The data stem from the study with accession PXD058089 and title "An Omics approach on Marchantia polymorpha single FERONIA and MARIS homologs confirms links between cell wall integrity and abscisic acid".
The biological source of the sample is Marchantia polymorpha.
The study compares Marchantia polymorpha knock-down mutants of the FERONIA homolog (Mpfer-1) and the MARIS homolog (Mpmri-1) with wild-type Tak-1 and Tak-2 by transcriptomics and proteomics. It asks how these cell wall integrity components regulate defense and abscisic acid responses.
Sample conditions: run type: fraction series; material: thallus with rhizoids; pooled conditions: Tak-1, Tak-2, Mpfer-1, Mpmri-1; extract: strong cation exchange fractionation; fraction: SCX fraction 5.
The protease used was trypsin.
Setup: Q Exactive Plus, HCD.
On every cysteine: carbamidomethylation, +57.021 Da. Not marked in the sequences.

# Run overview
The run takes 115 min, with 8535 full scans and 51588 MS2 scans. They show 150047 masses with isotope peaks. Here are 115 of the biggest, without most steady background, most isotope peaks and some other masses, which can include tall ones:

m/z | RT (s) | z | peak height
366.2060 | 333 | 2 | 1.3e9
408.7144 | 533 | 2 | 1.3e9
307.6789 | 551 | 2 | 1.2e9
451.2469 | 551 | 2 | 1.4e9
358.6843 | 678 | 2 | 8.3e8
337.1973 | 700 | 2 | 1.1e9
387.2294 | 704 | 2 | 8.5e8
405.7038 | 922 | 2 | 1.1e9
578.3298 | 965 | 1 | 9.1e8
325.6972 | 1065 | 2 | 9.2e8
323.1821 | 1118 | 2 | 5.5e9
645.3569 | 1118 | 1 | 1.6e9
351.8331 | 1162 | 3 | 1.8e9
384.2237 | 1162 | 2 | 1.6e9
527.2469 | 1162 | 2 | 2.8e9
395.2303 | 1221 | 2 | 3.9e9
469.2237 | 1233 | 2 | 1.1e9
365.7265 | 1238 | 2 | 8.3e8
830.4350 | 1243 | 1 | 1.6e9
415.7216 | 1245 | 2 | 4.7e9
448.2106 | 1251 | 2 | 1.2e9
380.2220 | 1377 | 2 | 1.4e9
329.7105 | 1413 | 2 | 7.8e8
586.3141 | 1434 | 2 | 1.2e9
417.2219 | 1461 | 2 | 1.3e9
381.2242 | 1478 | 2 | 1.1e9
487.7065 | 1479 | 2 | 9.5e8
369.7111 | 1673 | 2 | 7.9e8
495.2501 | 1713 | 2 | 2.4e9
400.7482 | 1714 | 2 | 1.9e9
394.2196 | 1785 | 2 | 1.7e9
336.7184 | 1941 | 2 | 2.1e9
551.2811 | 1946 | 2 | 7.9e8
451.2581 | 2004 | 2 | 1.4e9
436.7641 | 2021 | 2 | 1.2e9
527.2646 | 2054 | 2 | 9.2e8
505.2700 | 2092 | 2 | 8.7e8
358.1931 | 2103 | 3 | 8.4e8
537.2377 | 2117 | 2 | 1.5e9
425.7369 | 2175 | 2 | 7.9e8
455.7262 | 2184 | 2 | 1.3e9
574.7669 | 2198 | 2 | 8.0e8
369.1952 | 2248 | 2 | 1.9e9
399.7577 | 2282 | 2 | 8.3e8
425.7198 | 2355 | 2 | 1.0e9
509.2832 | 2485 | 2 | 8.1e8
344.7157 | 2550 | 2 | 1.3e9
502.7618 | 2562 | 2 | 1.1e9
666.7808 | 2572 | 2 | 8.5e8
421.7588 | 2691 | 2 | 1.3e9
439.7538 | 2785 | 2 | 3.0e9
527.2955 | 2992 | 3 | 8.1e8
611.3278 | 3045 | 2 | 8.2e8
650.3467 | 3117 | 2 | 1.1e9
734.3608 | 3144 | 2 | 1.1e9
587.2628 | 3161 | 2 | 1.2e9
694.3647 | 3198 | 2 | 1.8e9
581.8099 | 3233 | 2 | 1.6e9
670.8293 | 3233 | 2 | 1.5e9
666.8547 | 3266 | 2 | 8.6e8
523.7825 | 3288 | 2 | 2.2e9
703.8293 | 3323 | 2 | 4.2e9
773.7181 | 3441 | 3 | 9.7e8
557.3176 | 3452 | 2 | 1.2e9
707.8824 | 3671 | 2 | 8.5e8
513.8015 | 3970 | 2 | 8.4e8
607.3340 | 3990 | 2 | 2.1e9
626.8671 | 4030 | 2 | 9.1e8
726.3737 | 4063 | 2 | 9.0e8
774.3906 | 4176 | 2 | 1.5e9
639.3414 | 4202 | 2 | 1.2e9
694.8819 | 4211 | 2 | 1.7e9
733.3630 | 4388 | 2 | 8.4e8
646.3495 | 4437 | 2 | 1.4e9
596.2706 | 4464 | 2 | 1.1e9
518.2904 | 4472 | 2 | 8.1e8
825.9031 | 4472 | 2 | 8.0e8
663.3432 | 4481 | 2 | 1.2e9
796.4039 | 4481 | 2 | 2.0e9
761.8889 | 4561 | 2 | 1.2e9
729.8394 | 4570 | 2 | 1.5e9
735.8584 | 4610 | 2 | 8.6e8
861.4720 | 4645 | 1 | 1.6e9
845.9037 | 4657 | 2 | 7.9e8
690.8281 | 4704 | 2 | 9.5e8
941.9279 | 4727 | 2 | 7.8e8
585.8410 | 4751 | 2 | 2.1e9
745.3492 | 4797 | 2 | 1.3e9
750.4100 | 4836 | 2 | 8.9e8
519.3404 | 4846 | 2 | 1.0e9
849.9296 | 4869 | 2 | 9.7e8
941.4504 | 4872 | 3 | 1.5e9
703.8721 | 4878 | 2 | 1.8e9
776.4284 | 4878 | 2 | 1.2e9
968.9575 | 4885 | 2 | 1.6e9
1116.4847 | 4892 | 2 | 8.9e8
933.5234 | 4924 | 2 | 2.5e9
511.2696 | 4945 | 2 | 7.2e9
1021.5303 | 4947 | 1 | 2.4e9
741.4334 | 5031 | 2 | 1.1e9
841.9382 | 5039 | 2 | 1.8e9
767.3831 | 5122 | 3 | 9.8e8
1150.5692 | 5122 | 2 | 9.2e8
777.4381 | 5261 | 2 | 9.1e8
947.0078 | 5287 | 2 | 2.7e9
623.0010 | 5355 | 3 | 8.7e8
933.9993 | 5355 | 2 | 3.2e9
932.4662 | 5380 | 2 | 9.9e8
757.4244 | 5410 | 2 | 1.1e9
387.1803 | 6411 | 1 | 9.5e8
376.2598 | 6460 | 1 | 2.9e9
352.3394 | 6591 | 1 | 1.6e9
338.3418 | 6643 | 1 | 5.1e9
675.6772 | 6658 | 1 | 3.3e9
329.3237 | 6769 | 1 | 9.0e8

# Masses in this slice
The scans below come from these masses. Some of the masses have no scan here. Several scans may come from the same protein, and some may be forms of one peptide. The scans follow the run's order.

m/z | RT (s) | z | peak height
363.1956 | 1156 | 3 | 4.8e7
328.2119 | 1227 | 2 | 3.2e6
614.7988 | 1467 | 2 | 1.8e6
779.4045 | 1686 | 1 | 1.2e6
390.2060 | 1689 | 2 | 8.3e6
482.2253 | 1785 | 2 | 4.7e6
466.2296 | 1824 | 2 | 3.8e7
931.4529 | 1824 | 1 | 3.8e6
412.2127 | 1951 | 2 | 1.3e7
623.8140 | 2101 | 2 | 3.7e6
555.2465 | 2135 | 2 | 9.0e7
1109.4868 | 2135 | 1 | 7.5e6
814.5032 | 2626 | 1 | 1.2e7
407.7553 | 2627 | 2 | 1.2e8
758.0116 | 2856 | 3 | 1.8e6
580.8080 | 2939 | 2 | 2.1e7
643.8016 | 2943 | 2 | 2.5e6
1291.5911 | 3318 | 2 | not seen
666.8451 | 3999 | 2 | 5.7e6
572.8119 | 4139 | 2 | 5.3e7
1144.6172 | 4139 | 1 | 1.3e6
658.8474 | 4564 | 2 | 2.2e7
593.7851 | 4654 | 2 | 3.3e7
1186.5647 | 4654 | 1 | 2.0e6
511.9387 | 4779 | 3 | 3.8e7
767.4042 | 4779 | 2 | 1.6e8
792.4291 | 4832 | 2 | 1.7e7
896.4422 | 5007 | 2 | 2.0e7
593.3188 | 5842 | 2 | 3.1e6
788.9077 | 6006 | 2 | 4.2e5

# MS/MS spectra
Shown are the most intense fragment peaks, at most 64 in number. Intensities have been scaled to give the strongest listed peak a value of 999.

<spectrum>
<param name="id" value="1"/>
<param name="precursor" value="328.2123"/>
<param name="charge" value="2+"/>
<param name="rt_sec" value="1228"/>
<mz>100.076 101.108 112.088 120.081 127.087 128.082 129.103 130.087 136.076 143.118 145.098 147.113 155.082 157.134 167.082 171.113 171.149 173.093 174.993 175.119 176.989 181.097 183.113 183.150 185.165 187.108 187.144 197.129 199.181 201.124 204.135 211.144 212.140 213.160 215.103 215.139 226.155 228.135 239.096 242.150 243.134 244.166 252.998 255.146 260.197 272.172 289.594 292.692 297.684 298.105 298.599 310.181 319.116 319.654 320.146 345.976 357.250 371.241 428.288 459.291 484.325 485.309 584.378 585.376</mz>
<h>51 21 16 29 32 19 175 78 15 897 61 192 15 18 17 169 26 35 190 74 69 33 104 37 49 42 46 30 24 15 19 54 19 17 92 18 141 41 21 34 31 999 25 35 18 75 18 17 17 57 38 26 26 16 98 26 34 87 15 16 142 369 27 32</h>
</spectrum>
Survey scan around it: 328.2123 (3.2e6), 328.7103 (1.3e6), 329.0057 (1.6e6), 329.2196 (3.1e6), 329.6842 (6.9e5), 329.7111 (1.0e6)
Explained peaks: y1 (147.113), y2 (244.166), y3 (357.250), y4 (428.288), y5 (485.309), y6 (584.378), y6²⁺ (292.692), b2 (171.113), b3 (228.135), y1-H2O (129.103), y1-NH3 (130.087), y2-H2O (226.155), a2 (143.118), internal IP-CO (183.150), internal IP (211.144), internal GAI (242.150), immonium K (101.108)
Assignment: AVGAIPK
P(correct): 90%

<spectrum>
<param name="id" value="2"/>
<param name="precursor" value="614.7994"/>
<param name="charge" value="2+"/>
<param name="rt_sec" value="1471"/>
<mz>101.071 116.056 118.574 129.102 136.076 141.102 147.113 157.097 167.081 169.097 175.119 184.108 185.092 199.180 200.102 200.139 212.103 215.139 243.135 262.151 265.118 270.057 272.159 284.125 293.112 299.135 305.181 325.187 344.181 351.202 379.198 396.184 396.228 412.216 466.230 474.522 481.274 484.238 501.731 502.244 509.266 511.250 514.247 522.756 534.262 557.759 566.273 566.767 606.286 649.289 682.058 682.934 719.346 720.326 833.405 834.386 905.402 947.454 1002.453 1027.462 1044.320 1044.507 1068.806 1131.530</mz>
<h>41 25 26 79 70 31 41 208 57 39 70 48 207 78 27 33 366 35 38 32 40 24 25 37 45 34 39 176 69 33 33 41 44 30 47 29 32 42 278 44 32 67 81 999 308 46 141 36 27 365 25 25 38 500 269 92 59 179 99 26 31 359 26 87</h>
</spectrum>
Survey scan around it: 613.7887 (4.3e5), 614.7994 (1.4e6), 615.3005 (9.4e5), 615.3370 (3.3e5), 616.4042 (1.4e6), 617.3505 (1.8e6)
Explained peaks: y1 (175.119), y2 (262.151), y5 (534.262), y6 (649.289), y7 (720.326), y8 (833.405), y9 (947.454), y10 (1044.507), y10²⁺ (522.756), y11 (1131.530), y11²⁺ (566.273), b2 (185.092), b4 (396.184), b5 (509.266), y10-NH3²⁺ (514.247), y11-NH3²⁺ (557.759), b2-H2O (167.081), a2 (157.097), a5 (481.274), p-NH3²⁺ (606.286), internal PN-CO (184.108), internal PN (212.103), internal SPN (299.135), internal PNL (325.187), internal SPNL (412.216), internal PNLAD (511.250), immonium Q (101.071)
Assignment: PSPNLADGSQSR
P(correct): 99%

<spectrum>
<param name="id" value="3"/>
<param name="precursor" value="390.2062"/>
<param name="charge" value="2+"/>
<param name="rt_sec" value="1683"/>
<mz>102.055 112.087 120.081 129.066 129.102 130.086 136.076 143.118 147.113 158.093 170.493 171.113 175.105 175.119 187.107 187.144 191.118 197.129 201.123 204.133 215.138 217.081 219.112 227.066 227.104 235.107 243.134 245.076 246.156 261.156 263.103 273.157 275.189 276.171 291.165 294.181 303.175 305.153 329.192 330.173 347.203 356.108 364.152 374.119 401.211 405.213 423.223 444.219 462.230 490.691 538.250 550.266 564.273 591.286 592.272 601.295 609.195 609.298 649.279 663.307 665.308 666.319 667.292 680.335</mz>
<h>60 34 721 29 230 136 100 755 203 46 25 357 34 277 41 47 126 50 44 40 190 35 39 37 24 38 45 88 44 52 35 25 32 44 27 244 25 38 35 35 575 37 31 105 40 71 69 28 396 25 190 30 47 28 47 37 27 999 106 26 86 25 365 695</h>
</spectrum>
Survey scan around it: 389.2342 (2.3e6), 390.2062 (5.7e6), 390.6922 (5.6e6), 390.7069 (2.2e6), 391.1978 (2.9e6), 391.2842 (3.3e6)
Explained peaks: y1 (175.119), y2 (246.156), y3 (347.203), y4 (462.230), y5 (609.298), y5²⁺ (305.153), y6 (680.335), b2 (171.113), y1-NH3 (158.093), y3-H2O (329.192), y3-NH3 (330.173), y4-H2O (444.219), y5-H2O (591.286), y5-NH3 (592.272), y6-NH3 (663.307), a2 (143.118), internal AF-CO (191.118), internal DT (217.081), internal AF (219.112), internal FD-CO (235.107), internal FD (263.103), internal FDT (364.152), immonium R-NH3 (112.087), immonium F (120.081)
Assignment: VAFDTAR
P(correct): 99%

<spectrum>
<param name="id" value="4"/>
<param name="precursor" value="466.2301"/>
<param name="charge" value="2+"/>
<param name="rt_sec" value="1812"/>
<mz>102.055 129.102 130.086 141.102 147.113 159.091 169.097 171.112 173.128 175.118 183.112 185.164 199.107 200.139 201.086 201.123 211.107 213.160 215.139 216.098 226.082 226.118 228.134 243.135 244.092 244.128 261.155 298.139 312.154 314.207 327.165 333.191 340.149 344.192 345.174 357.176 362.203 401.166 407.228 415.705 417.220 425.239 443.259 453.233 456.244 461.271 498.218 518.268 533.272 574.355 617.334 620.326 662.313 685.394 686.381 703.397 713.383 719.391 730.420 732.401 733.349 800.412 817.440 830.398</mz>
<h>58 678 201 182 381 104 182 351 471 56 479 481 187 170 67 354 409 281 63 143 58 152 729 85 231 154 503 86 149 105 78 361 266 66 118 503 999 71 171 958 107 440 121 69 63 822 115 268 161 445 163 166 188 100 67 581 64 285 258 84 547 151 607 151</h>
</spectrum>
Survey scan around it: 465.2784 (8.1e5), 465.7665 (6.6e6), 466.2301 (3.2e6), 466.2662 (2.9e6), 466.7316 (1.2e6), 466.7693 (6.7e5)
Explained peaks: y1 (147.113), y2 (333.191), y4 (533.272), y5 (662.313), y6 (733.349), y7 (830.398), y7²⁺ (415.705), b2 (199.107), y1-H2O (129.102), y1-NH3 (130.086), a2 (171.112), internal PAE (298.139), internal AEAE (401.166), internal PAEAE (498.218), immonium E (102.055), immonium W (159.091)
Assignment: TPAEAEWK
P(correct): 99%
Likely also present: LNELVTNK (2+, m/z 465.77): b2 (228.134), y2 (261.155), b3 (357.176), y3 (362.203), y4 (461.271), y5 (574.355), y6 (703.397), y7 (817.440)

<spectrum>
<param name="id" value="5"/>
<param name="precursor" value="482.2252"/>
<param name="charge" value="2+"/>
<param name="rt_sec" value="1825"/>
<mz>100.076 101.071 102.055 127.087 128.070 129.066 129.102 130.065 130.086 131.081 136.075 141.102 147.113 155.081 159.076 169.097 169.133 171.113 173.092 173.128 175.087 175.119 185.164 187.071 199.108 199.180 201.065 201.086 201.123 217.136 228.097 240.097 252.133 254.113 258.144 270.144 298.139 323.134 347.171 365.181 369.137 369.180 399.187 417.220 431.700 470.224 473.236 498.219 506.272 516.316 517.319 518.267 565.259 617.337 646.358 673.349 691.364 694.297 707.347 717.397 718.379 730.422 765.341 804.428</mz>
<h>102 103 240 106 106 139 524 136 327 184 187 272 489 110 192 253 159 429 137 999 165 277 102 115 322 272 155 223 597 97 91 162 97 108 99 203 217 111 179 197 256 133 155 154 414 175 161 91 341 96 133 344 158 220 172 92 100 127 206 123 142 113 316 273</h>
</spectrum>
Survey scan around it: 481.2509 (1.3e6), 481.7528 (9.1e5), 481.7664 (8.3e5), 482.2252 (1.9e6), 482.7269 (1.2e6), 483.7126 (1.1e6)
Against scan 4, this peptide measures about 31.99 Da heavier. Recurring here: scan 4's b2 and y1. Shifted by that mass, divided by the ion's charge: scan 4's y2 to 365.181, y4 to 565.259, y5 to 694.297, y6 to 765.341, y7²⁺ to 431.700.
Explained peaks: y1 (147.113), y2 (365.181), y4 (565.259), y5 (694.297), y6 (765.341), y7²⁺ (431.700), b2 (199.108), b3 (270.144), b4 (399.187), b5 (470.224), y1-H2O (129.102), y1-NH3 (130.086), y2-H2O (347.171), b3-H2O (252.133), a2 (171.113), internal PAE (298.139), internal PAEAE (498.219), immonium E (102.055)
Assignment: TPAEAEW[Dioxidation]K
P(correct): 90%

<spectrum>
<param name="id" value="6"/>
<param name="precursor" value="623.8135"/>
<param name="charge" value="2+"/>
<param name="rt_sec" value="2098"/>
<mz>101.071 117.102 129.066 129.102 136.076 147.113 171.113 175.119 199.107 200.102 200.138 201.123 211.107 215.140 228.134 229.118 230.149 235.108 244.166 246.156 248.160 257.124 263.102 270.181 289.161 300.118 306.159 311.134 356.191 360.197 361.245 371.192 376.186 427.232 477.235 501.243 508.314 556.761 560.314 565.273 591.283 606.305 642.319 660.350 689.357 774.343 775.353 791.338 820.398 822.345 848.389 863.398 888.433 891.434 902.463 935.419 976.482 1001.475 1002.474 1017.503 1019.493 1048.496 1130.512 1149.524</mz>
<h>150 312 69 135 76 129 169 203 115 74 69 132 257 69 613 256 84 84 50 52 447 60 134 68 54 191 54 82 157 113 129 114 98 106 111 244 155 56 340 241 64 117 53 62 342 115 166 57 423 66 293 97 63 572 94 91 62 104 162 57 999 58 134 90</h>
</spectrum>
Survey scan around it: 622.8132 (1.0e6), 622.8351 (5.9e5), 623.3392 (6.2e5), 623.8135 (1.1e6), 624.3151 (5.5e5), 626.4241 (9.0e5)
Explained peaks: y1 (175.119), y2 (246.156), y3 (360.197), y5 (560.314), y6 (689.357), y7 (820.398), y8 (891.434), y9 (1019.493), b2 (228.134), b3 (356.191), b4 (427.232), b7 (774.343), b9 (1001.475), y9-NH3 (1002.474), y9-H2O²⁺ (501.243), y10-H2O²⁺ (565.273), b2-NH3 (211.107), a2 (200.138), internal QA (200.102), internal SI (201.123), internal QQ (257.124), immonium Q (101.071)
Assignment: VQQAMESINAR
P(correct): 99%

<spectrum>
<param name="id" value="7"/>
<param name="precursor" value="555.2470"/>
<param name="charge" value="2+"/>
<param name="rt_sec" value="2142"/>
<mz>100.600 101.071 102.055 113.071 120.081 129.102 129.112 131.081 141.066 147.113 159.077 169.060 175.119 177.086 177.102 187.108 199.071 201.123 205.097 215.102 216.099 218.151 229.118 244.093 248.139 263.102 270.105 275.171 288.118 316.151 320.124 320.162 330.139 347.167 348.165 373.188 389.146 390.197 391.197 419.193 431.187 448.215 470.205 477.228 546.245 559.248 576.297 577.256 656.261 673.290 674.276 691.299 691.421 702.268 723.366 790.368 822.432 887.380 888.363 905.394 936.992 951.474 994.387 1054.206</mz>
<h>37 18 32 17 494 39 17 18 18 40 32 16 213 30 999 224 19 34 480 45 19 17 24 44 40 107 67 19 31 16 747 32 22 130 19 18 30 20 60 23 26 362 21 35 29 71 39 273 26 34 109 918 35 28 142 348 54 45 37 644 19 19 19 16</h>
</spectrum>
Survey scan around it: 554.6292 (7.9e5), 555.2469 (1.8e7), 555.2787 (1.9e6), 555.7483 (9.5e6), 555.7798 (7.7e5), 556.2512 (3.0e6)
Explained peaks: y1 (175.119), y3 (347.167), y4 (448.215), y5 (577.256), y6 (691.299), y7 (790.368), y8 (905.394), b2 (205.097), b3 (320.124), b4 (419.193), y3-NH3 (330.139), y4-NH3 (431.187), y5-H2O (559.248), y6-H2O (673.290), y6-NH3 (674.276), y8-H2O (887.380), y8-NH3 (888.363), a2 (177.102), a4 (391.197), p-H2O²⁺ (546.245), internal TG-CO (131.081), internal TG-H2O (141.066), internal TG (159.077), internal DV-CO (187.108), internal DV (215.102), internal NE-CO (216.099), internal NE (244.093), internal FD (263.102), internal ETG (288.118), immonium E (102.055), immonium F (120.081), immonium R (129.112)
Assignment: GFDVNETGDR
P(correct): 99%

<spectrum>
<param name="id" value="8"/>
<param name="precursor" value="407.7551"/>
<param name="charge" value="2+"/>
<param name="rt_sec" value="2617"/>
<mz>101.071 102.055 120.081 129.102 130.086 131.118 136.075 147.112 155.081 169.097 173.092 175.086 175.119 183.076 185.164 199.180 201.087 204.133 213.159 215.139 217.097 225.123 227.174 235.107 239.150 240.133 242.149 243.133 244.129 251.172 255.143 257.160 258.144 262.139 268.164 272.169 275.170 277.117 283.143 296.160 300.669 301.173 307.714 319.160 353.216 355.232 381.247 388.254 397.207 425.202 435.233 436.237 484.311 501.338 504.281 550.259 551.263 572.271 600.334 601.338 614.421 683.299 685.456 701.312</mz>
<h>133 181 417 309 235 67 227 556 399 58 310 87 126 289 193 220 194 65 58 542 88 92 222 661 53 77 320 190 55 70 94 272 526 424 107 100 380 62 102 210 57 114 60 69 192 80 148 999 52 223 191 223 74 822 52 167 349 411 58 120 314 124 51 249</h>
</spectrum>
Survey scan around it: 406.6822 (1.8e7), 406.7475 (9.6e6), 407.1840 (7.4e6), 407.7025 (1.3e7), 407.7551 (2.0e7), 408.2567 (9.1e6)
Explained peaks: y1 (147.112), y2 (275.170), y3 (388.254), y4 (501.338), y4²⁺ (251.172), y5 (614.421), y5²⁺ (307.714), y6 (685.456), b2 (201.087), y1-H2O (129.102), y1-NH3 (130.086), y2-H2O (257.160), y2-NH3 (258.144), y4-NH3 (484.311), b2-H2O (183.076), b3-H2O (296.160), a1 (102.055), a2 (173.092), internal LLQ (355.232), immonium Q (101.071)
Assignment: EALLLQK
P(correct): 99%

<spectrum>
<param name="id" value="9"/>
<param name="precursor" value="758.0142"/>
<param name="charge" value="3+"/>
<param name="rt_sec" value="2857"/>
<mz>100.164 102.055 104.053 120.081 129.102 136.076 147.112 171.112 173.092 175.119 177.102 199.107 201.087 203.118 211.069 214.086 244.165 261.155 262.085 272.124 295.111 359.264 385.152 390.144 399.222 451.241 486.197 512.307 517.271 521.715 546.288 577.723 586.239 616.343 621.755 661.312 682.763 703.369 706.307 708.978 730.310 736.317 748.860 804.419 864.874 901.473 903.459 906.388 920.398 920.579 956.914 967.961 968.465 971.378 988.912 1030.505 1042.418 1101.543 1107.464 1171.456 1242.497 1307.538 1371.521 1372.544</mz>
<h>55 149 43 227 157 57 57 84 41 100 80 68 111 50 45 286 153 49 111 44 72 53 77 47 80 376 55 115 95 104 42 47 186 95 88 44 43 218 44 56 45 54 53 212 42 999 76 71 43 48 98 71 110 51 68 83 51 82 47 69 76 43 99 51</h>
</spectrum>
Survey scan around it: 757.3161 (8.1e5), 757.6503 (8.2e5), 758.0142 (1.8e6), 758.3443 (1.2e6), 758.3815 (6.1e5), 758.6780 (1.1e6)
Explained peaks: y1 (175.119), y4 (517.271), y5 (616.343), y6 (703.369), y7 (804.419), y8 (901.473), y8²⁺ (451.241), y9 (1030.505), y10 (1101.543), b2 (262.085), b4 (390.144), b9 (971.378), b9²⁺ (486.197), b10 (1042.418), b10²⁺ (521.715), b11 (1171.456), b11²⁺ (586.239), b12 (1242.497), b12²⁺ (621.755), b13 (1371.521), y18-H2O²⁺ (968.465), b11-CH4SO (1107.464), b11-NH3²⁺ (577.723), b13-CH4SO (1307.538), internal PT-CO (171.112), internal EA-CO (173.092), internal PT (199.107), internal EA (201.087), internal AEA (272.124), immonium E (102.055), immonium M (104.053)
Assignment: M[Oxidation]NGALDHSEAEAEPTSVNVER
P(correct): 90%

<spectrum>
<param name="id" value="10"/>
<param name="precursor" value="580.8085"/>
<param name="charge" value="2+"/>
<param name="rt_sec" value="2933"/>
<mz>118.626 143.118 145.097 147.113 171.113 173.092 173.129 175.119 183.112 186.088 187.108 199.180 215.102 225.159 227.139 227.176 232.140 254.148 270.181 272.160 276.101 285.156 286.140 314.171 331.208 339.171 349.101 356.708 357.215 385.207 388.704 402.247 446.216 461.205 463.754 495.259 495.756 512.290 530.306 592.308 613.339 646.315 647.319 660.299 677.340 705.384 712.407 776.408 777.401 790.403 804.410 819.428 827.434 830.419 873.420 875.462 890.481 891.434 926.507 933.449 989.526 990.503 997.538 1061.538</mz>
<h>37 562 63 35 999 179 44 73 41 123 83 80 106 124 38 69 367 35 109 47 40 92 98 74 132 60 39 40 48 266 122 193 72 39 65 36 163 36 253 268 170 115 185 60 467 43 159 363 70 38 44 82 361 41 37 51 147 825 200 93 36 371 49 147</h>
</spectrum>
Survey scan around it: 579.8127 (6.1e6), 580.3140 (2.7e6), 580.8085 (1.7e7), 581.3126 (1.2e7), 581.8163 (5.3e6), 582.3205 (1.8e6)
Explained peaks: y1 (175.119), y2 (232.140), y3 (331.208), y4 (402.247), y5 (530.306), y6 (677.340), y6²⁺ (339.171), y7 (776.408), y7²⁺ (388.704), y8 (891.434), y8²⁺ (446.216), y9 (990.503), y9²⁺ (495.756), y10 (1061.538), b2 (171.113), b3 (270.181), b4 (385.207), y6-CH4SO (613.339), y7-CH4SO (712.407), y7-CH4SO²⁺ (356.708), y8-CH4SO (827.434), y8-H2O (873.420), y9-CH4SO (926.507), y9-CH4SO²⁺ (463.754), y10-CH4SO (997.538), a2 (143.118), a4 (357.215), internal VD-CO (187.108), internal VD (215.102), internal M[Oxidation]Q (276.101), internal AVD (286.140), internal VDV (314.171), internal VDVM[Oxidation] (461.205)
Assignment: VAVDVM[Oxidation]QAVGR
P(correct): 99%

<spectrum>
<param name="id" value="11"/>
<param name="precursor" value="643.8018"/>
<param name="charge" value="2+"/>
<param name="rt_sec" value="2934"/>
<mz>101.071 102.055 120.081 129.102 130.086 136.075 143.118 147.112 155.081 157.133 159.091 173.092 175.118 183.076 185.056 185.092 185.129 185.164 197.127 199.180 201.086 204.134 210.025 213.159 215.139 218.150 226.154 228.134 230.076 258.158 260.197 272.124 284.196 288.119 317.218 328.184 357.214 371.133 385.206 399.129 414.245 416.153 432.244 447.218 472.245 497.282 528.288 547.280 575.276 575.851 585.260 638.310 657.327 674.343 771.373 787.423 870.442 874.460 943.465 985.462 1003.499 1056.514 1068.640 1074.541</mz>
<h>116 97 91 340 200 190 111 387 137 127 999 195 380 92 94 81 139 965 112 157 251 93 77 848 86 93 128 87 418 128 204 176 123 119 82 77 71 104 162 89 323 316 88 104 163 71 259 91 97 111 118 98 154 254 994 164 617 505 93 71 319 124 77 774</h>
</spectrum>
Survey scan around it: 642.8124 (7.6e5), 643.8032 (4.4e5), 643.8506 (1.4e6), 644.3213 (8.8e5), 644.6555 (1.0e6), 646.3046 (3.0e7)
Explained peaks: y1 (175.118), y4 (414.245), y5 (528.288), y6 (657.327), y7 (771.373), y8 (870.442), y9 (1056.514), b2 (230.076), b3 (416.153), b3-NH3 (399.129), immonium E (102.055), immonium W (159.091)
Assignment: DNWVNENPAAR at M+1
P(correct): 99%

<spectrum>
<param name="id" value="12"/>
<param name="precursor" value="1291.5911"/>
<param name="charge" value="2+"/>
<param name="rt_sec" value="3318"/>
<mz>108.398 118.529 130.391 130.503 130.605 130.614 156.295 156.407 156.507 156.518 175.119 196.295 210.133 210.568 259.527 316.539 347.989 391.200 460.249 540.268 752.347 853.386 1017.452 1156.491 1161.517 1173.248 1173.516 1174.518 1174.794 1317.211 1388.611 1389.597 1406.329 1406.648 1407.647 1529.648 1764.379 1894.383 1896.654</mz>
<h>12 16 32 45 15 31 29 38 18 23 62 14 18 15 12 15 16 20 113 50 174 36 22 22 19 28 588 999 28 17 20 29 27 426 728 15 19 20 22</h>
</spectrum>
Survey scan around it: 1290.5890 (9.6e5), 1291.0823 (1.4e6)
Explained peaks: nothing assigned
Assignment: no confident match

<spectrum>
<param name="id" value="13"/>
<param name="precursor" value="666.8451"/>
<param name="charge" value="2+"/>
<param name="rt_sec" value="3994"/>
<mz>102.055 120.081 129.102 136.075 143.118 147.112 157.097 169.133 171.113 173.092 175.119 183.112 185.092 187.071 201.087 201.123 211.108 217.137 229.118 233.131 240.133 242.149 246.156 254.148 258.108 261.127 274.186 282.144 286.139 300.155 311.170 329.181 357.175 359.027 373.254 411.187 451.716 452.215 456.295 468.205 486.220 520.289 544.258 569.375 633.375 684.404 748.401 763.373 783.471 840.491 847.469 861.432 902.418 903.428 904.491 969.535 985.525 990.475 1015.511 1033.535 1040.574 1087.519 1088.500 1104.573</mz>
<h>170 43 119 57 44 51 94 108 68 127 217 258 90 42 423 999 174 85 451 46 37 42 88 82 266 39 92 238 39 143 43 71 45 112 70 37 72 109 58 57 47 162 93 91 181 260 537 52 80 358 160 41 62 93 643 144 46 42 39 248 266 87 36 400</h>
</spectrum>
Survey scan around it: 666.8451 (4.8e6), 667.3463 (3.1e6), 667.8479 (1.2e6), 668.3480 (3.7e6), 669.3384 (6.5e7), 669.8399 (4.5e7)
Explained peaks: y1 (175.119), y2 (274.186), y3 (373.254), y4 (520.289), y5 (633.375), y6 (748.401), y7 (847.469), y8 (904.491), y9 (1033.535), y10 (1104.573), b2 (229.118), b3 (300.155), b5 (486.220), y4-CH4SO (456.295), y5-CH4SO (569.375), y6-CH4SO (684.404), y7-CH4SO (783.471), y8-CH4SO (840.491), y9-CH4SO (969.535), y10-CH4SO (1040.574), b2-H2O (211.108), b3-H2O (282.144), b4-H2O (411.187), b5-H2O (468.205), a1 (102.055), a2 (201.123), internal GV-CO (129.102), internal VA-CO (143.118), internal GV (157.097), internal VA (171.113), internal AE-CO (173.092), internal EG (187.071), internal AE (201.087), internal IM[Oxidation]-CO (233.131), internal AEG (258.108), internal IM[Oxidation] (261.127), internal EGV (286.139), internal VAEG (357.175)
Assignment: EVAEGVDIM[Oxidation]VVR
P(correct): 99%

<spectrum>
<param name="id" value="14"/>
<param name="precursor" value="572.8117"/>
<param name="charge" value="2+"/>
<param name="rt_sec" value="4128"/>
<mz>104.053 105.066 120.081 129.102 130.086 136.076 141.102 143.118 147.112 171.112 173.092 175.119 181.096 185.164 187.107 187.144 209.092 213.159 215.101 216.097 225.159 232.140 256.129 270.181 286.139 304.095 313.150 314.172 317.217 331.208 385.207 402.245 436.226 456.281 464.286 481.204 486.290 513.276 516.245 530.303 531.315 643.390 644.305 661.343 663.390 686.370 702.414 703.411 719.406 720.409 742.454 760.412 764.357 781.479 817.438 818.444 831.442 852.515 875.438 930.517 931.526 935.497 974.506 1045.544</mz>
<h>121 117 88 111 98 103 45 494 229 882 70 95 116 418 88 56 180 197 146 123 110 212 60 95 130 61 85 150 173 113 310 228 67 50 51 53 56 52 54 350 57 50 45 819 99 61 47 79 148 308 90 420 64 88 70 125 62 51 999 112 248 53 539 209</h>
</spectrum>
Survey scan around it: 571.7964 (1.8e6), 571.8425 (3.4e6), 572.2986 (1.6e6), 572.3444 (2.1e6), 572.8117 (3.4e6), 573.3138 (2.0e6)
Relative to scan 10, this peptide measures about 15.99 Da lighter. Shared peaks include that scan's b2, b3, b4, y1, y2, y3, y4 and y5. Shifted by that mass: scan 10's y6 to 661.343, y7 to 760.412, y8 to 875.438, y9 to 974.506, y10 to 1045.544.
Explained peaks: y1 (175.119), y2 (232.140), y3 (331.208), y4 (402.245), y5 (530.303), y6 (661.343), y7 (760.412), y8 (875.438), y9 (974.506), y10 (1045.544), b2 (171.112), b3 (270.181), b4 (385.207), y5-NH3 (513.276), a2 (143.118), internal VD-CO (187.107), internal VD (215.101), internal AVD (286.139), internal VDV (314.172), immonium M (104.053)
Assignment: VAVDVMQAVGR
P(correct): 99%
Likely also present: VIIDTAGGVLGK (2+, m/z 571.84): y1 (147.112), b2 (213.159), y3 (317.217), y8 (702.414), y9 (817.438), y10 (930.517)

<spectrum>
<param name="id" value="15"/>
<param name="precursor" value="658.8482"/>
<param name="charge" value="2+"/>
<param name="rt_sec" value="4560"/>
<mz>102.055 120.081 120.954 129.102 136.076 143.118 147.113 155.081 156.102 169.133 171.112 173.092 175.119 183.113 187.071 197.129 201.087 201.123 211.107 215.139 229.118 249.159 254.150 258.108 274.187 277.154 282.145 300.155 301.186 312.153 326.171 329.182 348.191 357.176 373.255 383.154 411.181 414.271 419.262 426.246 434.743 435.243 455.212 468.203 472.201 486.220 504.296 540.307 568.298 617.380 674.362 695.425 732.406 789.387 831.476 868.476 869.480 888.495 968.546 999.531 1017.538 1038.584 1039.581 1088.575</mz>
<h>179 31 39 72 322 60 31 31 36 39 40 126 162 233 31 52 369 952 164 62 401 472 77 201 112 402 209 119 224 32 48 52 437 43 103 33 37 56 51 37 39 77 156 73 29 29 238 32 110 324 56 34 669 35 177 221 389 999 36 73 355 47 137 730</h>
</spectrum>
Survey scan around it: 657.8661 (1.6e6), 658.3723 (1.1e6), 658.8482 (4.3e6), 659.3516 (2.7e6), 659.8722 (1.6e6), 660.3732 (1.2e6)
Compared with scan 13, the neutral mass is about 15.99 Da lighter. The peaks in common include scan 13's b2, b3, b5, y1, y2 and y3. Moved by the same mass: scan 13's y4 to 504.296, y5 to 617.380, y6 to 732.406, y7 to 831.476, y8 to 888.495.
Explained peaks: y1 (175.119), y2 (274.187), y3 (373.255), y4 (504.296), y5 (617.380), y6 (732.406), y7 (831.476), y8 (888.495), y9 (1017.538), y10 (1088.575), b2 (229.118), b3 (300.155), b5 (486.220), y9-H2O (999.531), b2-H2O (211.107), b3-H2O (282.145), b5-H2O (468.203), a1 (102.055), a2 (201.123), internal VA-CO (143.118), internal VA (171.112), internal AE-CO (173.092), internal EG (187.071), internal AE (201.087), internal AEG (258.108), internal VAEG (357.176)
Assignment: EVAEGVDIMVVR
P(correct): 99%
Likely also present: YIAVPVEELPGK (2+, m/z 657.87): y1 (147.113), b2 (277.154), y3 (301.186), b3 (348.191), y4 (414.271), y8 (868.476), y10 (1038.584)

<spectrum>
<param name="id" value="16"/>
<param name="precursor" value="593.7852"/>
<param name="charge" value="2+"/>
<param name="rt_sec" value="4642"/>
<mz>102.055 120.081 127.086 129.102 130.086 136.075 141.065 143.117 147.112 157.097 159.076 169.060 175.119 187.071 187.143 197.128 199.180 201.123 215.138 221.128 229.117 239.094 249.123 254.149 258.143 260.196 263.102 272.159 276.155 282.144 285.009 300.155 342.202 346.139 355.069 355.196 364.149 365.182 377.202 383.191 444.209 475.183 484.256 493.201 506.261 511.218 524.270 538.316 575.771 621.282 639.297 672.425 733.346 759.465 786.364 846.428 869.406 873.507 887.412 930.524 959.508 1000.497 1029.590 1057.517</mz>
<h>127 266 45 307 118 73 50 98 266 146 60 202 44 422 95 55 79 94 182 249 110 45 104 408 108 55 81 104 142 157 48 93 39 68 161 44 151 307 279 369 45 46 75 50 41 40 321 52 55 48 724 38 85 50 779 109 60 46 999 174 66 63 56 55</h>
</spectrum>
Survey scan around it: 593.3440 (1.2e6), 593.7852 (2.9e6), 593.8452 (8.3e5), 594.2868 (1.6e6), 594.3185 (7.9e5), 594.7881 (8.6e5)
Explained peaks: y1 (147.112), y2 (276.155), y3 (377.202), y4 (524.270), y5 (639.297), y6 (786.364), y7 (887.412), y7²⁺ (444.209), y8 (1000.497), y9 (1057.517), b2 (187.071), b3 (300.155), y1-H2O (129.102), y1-NH3 (130.086), y2-H2O (258.143), y4-H2O (506.261), y5-H2O (621.282), y7-H2O (869.406), b2-H2O (169.060), b3-H2O (282.144), b4-H2O (383.191), a1 (102.055), a2 (159.076), a3 (272.159), internal IT-CO (187.143), internal IT-H2O (197.128), internal IT (215.138), internal TF-CO (221.128), internal TF (249.123), internal FD (263.102), internal TFD-H2O (346.139), internal TFD (364.149), internal TFDF (511.218), immonium F (120.081)
Assignment: EGITFDFTEK
P(correct): 99%
Likely also present: DLIITDLNDR (2+, m/z 594.32): y1 (175.119), b2 (229.117), b3 (342.202), y6 (733.346), y7 (846.428), y8 (959.508)

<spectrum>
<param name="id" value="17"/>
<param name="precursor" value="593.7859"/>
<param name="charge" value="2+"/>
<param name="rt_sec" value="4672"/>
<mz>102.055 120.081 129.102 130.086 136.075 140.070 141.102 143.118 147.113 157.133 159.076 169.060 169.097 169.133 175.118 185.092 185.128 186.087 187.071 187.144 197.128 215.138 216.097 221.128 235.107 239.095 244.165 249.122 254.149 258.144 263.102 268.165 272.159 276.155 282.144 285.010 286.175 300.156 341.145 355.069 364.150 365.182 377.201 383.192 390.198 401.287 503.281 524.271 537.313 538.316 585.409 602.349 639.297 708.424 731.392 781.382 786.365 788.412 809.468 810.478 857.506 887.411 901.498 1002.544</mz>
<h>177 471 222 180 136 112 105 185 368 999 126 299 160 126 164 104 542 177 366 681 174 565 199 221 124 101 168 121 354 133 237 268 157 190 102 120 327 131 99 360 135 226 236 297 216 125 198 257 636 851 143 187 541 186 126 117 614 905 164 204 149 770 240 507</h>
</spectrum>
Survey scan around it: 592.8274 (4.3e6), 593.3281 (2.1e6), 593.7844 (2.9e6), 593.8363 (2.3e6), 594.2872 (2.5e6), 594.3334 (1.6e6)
The same precursor as scan 16. Shared peaks include that scan's b3, y1, y2, y3, y4, y5, y6 and y7.
Explained peaks: y1 (147.113), y2 (276.155), y3 (377.201), y4 (524.271), y5 (639.297), y6 (786.365), y7 (887.411), b2 (187.071), b3 (300.156), y1-H2O (129.102), y1-NH3 (130.086), y2-H2O (258.144), b2-H2O (169.060), b3-H2O (282.144), b4-H2O (383.192), a1 (102.055), a2 (159.076), a3 (272.159), internal TFD (364.150), immonium F (120.081)
Assignment: EGITFDFTEK
P(correct): 99%
Likely also present: AITLGEVLNEK (2+, m/z 593.84): b2 (185.128), b3 (286.175), y3 (390.198), y4 (503.281), y5 (602.349), y6 (731.392), y7 (788.412), y8 (901.498), y9 (1002.544)

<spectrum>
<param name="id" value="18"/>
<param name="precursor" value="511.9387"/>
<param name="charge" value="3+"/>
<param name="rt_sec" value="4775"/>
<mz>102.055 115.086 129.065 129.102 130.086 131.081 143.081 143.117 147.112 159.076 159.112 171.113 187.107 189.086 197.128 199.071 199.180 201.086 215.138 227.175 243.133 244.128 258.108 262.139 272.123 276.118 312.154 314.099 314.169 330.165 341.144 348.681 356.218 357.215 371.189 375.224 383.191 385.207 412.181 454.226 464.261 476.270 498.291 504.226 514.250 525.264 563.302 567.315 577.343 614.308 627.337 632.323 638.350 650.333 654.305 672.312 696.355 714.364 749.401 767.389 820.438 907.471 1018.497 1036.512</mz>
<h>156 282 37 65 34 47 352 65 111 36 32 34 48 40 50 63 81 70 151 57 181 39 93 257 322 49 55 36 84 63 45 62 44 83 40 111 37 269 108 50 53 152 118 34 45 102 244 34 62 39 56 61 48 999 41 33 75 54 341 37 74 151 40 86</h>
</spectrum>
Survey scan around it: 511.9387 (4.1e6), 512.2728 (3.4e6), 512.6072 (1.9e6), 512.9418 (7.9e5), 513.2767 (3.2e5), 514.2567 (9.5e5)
Explained peaks: y1 (147.112), y2 (262.139), y3 (375.224), y4 (476.270), y5 (563.302), y6 (650.333), y7 (749.401), y8 (820.438), y9 (907.471), y10 (1036.512), b2 (143.081), b3 (272.123), b4 (385.207), b5 (498.291), b6 (627.337), b7 (714.364), y1-H2O (129.102), y1-NH3 (130.086), y3-H2O (357.215), y6-H2O (632.323), y10-H2O (1018.497), b8-H2O (767.389), a2 (115.086), a3 (244.128), internal SA-CO (131.081), internal AV-CO (143.117), internal SA (159.076), internal VS-CO (159.112), internal AV (171.113), internal VS (187.107), internal ST (189.086), internal TL-H2O (197.128), internal II-CO (199.180), internal AE (201.086), internal TL (215.138), internal II (227.175), internal EI (243.133), internal SST-H2O (258.108), internal SST (276.118), internal IES-H2O (312.154), internal AEI (314.169), internal IES (330.165), internal EII (356.218), immonium E (102.055)
Assignment: AAEIIESAVSSTLDK
P(correct): 99%

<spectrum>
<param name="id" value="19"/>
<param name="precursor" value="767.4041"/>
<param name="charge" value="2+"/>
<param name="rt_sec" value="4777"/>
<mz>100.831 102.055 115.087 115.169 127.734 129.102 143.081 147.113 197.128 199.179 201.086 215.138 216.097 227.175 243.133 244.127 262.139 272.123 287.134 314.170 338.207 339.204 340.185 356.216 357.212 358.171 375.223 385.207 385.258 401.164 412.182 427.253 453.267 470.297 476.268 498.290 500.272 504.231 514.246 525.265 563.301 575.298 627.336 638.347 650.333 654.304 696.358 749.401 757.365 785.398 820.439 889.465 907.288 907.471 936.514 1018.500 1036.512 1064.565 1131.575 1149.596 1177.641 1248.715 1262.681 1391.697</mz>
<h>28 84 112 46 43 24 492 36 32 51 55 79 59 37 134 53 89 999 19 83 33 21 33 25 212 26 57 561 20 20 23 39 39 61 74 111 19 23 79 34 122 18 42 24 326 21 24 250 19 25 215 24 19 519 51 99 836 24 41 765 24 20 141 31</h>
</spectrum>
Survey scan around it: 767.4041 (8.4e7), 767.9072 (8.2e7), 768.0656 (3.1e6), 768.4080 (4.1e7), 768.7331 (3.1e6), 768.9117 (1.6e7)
The same neutral mass as scan 18, at another charge and at about the same time. Recurring here: that scan's y3, y4, y5, y6, y7, y8, y9 and y10.
Explained peaks: y1 (147.113), y2 (262.139), y3 (375.223), y4 (476.268), y5 (563.301), y6 (650.333), y7 (749.401), y8 (820.439), y9 (907.471), y10 (1036.512), y11 (1149.596), y11²⁺ (575.298), y12 (1262.681), y13²⁺ (696.358), b2 (143.081), b3 (272.123), b4 (385.207), b5 (498.290), b6 (627.336), b8 (785.398), y1-H2O (129.102), y3-H2O (357.212), y9-H2O (889.465), y10-H2O (1018.500), y11-H2O (1131.575), a2 (115.087), a3 (244.127), a5 (470.297), internal TL-H2O (197.128), internal II-CO (199.179), internal AE (201.086), internal TL (215.138), internal II (227.175), internal EI (243.133), internal AEI (314.170), internal EII-H2O (338.207), internal EII (356.216), internal AEII (427.253), immonium E (102.055)
Assignment: AAEIIESAVSSTLDK
P(correct): 99%
Likely also present: NTAALQGNITFSVAK (2+, m/z 767.92): b2 (216.097), b3 (287.134), b4 (358.171), y9 (936.514), y10 (1064.565)

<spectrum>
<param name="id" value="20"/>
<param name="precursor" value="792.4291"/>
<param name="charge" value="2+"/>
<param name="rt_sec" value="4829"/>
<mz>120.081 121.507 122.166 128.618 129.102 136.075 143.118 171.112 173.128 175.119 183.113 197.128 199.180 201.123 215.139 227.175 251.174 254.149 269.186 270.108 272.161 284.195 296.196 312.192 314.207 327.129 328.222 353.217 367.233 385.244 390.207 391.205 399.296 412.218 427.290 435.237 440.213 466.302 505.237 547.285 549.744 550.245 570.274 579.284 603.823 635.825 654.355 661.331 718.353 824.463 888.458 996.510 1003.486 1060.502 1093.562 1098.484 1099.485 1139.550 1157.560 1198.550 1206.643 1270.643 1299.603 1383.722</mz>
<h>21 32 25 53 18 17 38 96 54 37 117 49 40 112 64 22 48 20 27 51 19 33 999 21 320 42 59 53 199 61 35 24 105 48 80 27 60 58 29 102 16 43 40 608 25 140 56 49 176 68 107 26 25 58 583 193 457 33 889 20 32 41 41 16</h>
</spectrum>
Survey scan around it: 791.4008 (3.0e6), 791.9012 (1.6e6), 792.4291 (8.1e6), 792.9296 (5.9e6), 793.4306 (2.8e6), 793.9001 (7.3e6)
Explained peaks: y1 (175.119), y3 (435.237), y5 (661.331), y6 (718.353), y8 (888.458), y9 (1003.486), y10 (1060.502), y11 (1157.560), y11²⁺ (579.284), y12 (1270.643), y12²⁺ (635.825), y13 (1383.722), b2 (201.123), b3 (314.207), b4 (427.290), y6-CH4SO (654.355), y8-CH4SO (824.463), y10-CH4SO (996.510), y11-CH4SO (1093.562), y11-H2O (1139.550), y11-CH4SO²⁺ (547.285), y11-H2O²⁺ (570.274), y12-CH4SO (1206.643), y12-CH4SO²⁺ (603.823), b2-H2O (183.113), b3-H2O (296.196), a2 (173.128), a4 (399.296), internal GI-CO (143.118), internal GI (171.112), internal TL-H2O (197.128), internal LL-CO (199.180), internal TL (215.139), internal LL (227.175), internal PGD (270.108), internal PGDG (327.129), internal TLL (328.222), internal PGDGI (440.213)
Assignment: VTLLPGDGIGPEIM[Oxidation]R
P(correct): 99%

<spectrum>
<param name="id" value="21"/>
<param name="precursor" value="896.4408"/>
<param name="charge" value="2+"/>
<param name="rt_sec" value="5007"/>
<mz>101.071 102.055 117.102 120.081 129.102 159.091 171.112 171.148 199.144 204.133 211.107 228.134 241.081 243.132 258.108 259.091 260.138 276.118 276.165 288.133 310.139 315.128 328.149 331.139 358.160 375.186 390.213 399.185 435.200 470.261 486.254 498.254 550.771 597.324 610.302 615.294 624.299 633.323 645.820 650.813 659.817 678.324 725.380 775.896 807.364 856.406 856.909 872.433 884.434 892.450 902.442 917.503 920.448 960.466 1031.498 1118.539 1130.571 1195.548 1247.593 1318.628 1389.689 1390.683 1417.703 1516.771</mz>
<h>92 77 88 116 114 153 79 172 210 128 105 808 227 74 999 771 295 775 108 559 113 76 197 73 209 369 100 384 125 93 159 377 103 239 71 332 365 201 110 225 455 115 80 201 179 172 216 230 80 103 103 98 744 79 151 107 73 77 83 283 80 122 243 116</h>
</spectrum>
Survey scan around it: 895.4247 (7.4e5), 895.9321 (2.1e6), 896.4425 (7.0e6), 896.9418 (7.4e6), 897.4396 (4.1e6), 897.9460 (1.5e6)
Explained peaks: y2 (276.118), y3 (375.186), y8 (872.433), b2 (288.133), b3 (435.200), b5 (678.324), b6 (807.364), b7 (920.448), b9 (1118.539), b10 (1247.593), b10²⁺ (624.299), b11 (1318.628), b11²⁺ (659.817), b12 (1417.703), b13 (1516.771), y2-H2O (258.108), y2-NH3 (259.091), y3-NH3 (358.160), b7-H2O (902.442), b9-H2O²⁺ (550.771), b10-H2O²⁺ (615.294), b11-H2O²⁺ (650.813), a2 (260.138), a7 (892.450), internal AV (171.112), internal VV-CO (171.148), internal VV (199.144), internal VQ (228.134), internal EL (243.132), internal PTE-H2O (310.139), internal PTE (328.149), internal PTEA (399.185), internal KDEL (486.254), internal PTEAV (498.254), internal PTEAVV (597.324), immonium Q (101.071), immonium E (102.055), immonium F (120.081), immonium W (159.091)
Assignment: TWFKDELPTEAVVQE
P(correct): 99%

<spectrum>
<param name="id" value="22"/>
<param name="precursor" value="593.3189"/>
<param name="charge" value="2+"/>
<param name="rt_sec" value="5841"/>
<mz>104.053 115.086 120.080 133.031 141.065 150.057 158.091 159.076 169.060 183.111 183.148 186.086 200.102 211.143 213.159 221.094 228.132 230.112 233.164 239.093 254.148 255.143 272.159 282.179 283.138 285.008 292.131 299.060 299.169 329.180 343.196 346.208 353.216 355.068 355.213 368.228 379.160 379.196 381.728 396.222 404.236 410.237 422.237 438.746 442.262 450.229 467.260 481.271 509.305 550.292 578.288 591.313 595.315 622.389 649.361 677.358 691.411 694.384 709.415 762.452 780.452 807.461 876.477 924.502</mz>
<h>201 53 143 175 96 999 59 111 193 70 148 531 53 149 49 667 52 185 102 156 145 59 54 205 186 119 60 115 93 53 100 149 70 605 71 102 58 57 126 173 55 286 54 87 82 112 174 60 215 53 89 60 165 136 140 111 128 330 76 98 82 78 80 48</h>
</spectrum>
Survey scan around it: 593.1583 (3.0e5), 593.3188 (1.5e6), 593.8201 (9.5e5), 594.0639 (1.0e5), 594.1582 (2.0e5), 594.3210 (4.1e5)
Explained peaks: y1 (150.057), y2 (221.094), y3 (292.131), y4 (379.160), y6 (591.313), b2 (186.086), b3 (283.138), b4 (396.222), b5 (467.260), b6 (595.315), b7 (694.384), b8 (807.461), b2-NH3 (169.060), b4-NH3 (379.196), b5-NH3 (450.229), b6-NH3 (578.288), b7-NH3 (677.358), a2 (158.091), a3 (255.143), a4 (368.228), internal SA-H2O (141.065), internal SA (159.076), internal PL-CO (183.148), internal AQ (200.102), internal PL (211.143), internal VL (213.159), internal QV (228.132), internal SAA (230.112), internal LSA-H2O (254.148), internal LSA (272.159), internal PLA (282.179), internal AQV (299.169), internal LSAA (343.196), internal PLAQ (410.237), internal PLAQV (509.305), internal PLAQVL (622.389), immonium M (104.053)
Assignment: ANPLAQVLSAAM
P(correct): 99%

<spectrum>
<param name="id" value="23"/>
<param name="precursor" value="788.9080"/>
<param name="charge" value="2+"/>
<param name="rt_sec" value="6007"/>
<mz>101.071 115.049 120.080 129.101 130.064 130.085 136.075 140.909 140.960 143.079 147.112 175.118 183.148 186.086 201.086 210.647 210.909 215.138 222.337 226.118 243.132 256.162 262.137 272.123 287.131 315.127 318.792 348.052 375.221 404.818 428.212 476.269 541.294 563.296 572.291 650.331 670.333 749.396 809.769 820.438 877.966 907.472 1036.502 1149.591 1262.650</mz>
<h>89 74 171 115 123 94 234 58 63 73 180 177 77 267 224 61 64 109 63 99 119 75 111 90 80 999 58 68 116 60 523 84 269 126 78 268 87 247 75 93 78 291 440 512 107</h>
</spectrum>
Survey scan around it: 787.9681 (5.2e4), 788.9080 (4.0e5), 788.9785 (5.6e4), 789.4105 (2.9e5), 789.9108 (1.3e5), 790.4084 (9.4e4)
Compared with scan 18, this peptide measures about 43.01 Da heavier. Recurring here: that scan's y3, y4, y5, y6, y7, y8, y9 and y10. Shifted by that mass: scan 18's b2 to 186.086, b3 to 315.127, b4 to 428.212, b5 to 541.294, b6 to 670.333.
Explained peaks: y1 (147.112), y2 (262.137), y3 (375.221), y4 (476.269), y5 (563.296), y6 (650.331), y7 (749.396), y8 (820.438), y9 (907.472), y10 (1036.502), y11 (1149.591), b1 (115.049), b2 (186.086), b3 (315.127), b4 (428.212), b5 (541.294), b6 (670.333), y1-H2O (129.101), y1-NH3 (130.085), a3 (287.131), internal AE (201.086), internal TL (215.138), internal EI (243.132)
Assignment: [Carbamyl]-AAEIIESAVSSTLDK
P(correct): 90%

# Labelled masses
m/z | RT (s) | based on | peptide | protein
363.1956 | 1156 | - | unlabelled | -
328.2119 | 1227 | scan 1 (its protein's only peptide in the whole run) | AVGAIPK | IMP-specific 5'-nucleotidase 1 (A0AAF6B0N2) (rests on one peptide)
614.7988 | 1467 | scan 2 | PSPNLADGSQSR | Rhodanese domain-containing protein (A0A176W2N4)
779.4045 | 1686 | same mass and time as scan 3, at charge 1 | VAFDTAR | a variant or close relative of 3-isopropylmalate dehydrogenase (A0A176VGV6)
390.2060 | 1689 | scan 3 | VAFDTAR | a variant or close relative of 3-isopropylmalate dehydrogenase (A0A176VGV6)
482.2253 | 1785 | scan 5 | TPAEAEW[Dioxidation]K | Rhodanese domain-containing protein (A0A176W2N4)
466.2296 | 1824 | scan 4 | TPAEAEWK | Rhodanese domain-containing protein (A0A176W2N4)
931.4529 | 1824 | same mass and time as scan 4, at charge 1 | TPAEAEWK | Rhodanese domain-containing protein (A0A176W2N4)
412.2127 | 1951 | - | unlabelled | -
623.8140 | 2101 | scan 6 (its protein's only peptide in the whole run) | VQQAMESINAR | Nascent polypeptide-associated complex subunit alpha-like UBA domain-containing protein (A0A176VHI7) (rests on one peptide)
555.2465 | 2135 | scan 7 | GFDVNETGDR | 3-isopropylmalate dehydrogenase (A0A176VGV6)
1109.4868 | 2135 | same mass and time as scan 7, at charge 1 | GFDVNETGDR | 3-isopropylmalate dehydrogenase (A0A176VGV6)
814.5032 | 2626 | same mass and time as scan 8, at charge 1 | EALLLQK | Rhodanese domain-containing protein (A0A176W2N4)
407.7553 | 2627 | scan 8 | EALLLQK | Rhodanese domain-containing protein (A0A176W2N4)
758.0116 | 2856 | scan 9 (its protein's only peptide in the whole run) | M[Oxidation]NGALDHSEAEAEPTSVNVER | Uncharacterized protein (A0A176W8N4) (rests on one peptide)
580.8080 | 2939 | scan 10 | VAVDVM[Oxidation]QAVGR | 3-isopropylmalate dehydrogenase (A0A176VGV6)
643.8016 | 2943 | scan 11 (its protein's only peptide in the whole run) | DNWVNENPAAR at M+1 | Methyltransferase FkbM domain-containing protein (A0A176WP38) (rests on one peptide)
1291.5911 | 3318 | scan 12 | unlabelled | -
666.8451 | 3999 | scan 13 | EVAEGVDIM[Oxidation]VVR | 3-isopropylmalate dehydrogenase (A0A176VGV6)
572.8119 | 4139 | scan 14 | VAVDVMQAVGR | 3-isopropylmalate dehydrogenase (A0A176VGV6)
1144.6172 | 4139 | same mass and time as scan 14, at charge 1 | VAVDVMQAVGR | 3-isopropylmalate dehydrogenase (A0A176VGV6)
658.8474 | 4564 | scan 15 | EVAEGVDIMVVR | 3-isopropylmalate dehydrogenase (A0A176VGV6)
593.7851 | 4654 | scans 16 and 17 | EGITFDFTEK | 3-isopropylmalate dehydrogenase (A0A176VGV6)
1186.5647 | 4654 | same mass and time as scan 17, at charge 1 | EGITFDFTEK | 3-isopropylmalate dehydrogenase (A0A176VGV6)
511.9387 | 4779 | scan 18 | AAEIIESAVSSTLDK | 3-isopropylmalate dehydrogenase (A0A176VGV6)
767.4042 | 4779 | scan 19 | AAEIIESAVSSTLDK | 3-isopropylmalate dehydrogenase (A0A176VGV6)
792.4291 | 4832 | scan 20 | VTLLPGDGIGPEIM[Oxidation]R | 3-isopropylmalate dehydrogenase (A0A176VGV6)
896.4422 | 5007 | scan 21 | TWFKDELPTEAVVQE | Rhodanese domain-containing protein (A0A176W2N4)
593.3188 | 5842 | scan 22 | ANPLAQVLSAAM | 3-isopropylmalate dehydrogenase (A0A176VGV6)
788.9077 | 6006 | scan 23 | [Carbamyl]-AAEIIESAVSSTLDK | 3-isopropylmalate dehydrogenase (A0A176VGV6)

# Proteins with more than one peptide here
- Scans 2, 4, 5, 8 and 21: 4 peptides of Rhodanese domain-containing protein (AXG93_2817s1230, A0A176W2N4). These scans cover residues 80-87, 105-111, 198-209 and 234-248 of its 248 residues.
- Scans 3, 7, 10, 13, 14, 15, 16, 17, 18, 19, 20, 22 and 23: 8 peptides of 3-isopropylmalate dehydrogenase (AXG93_3818s1320, A0A176VGV6) or of its close relatives.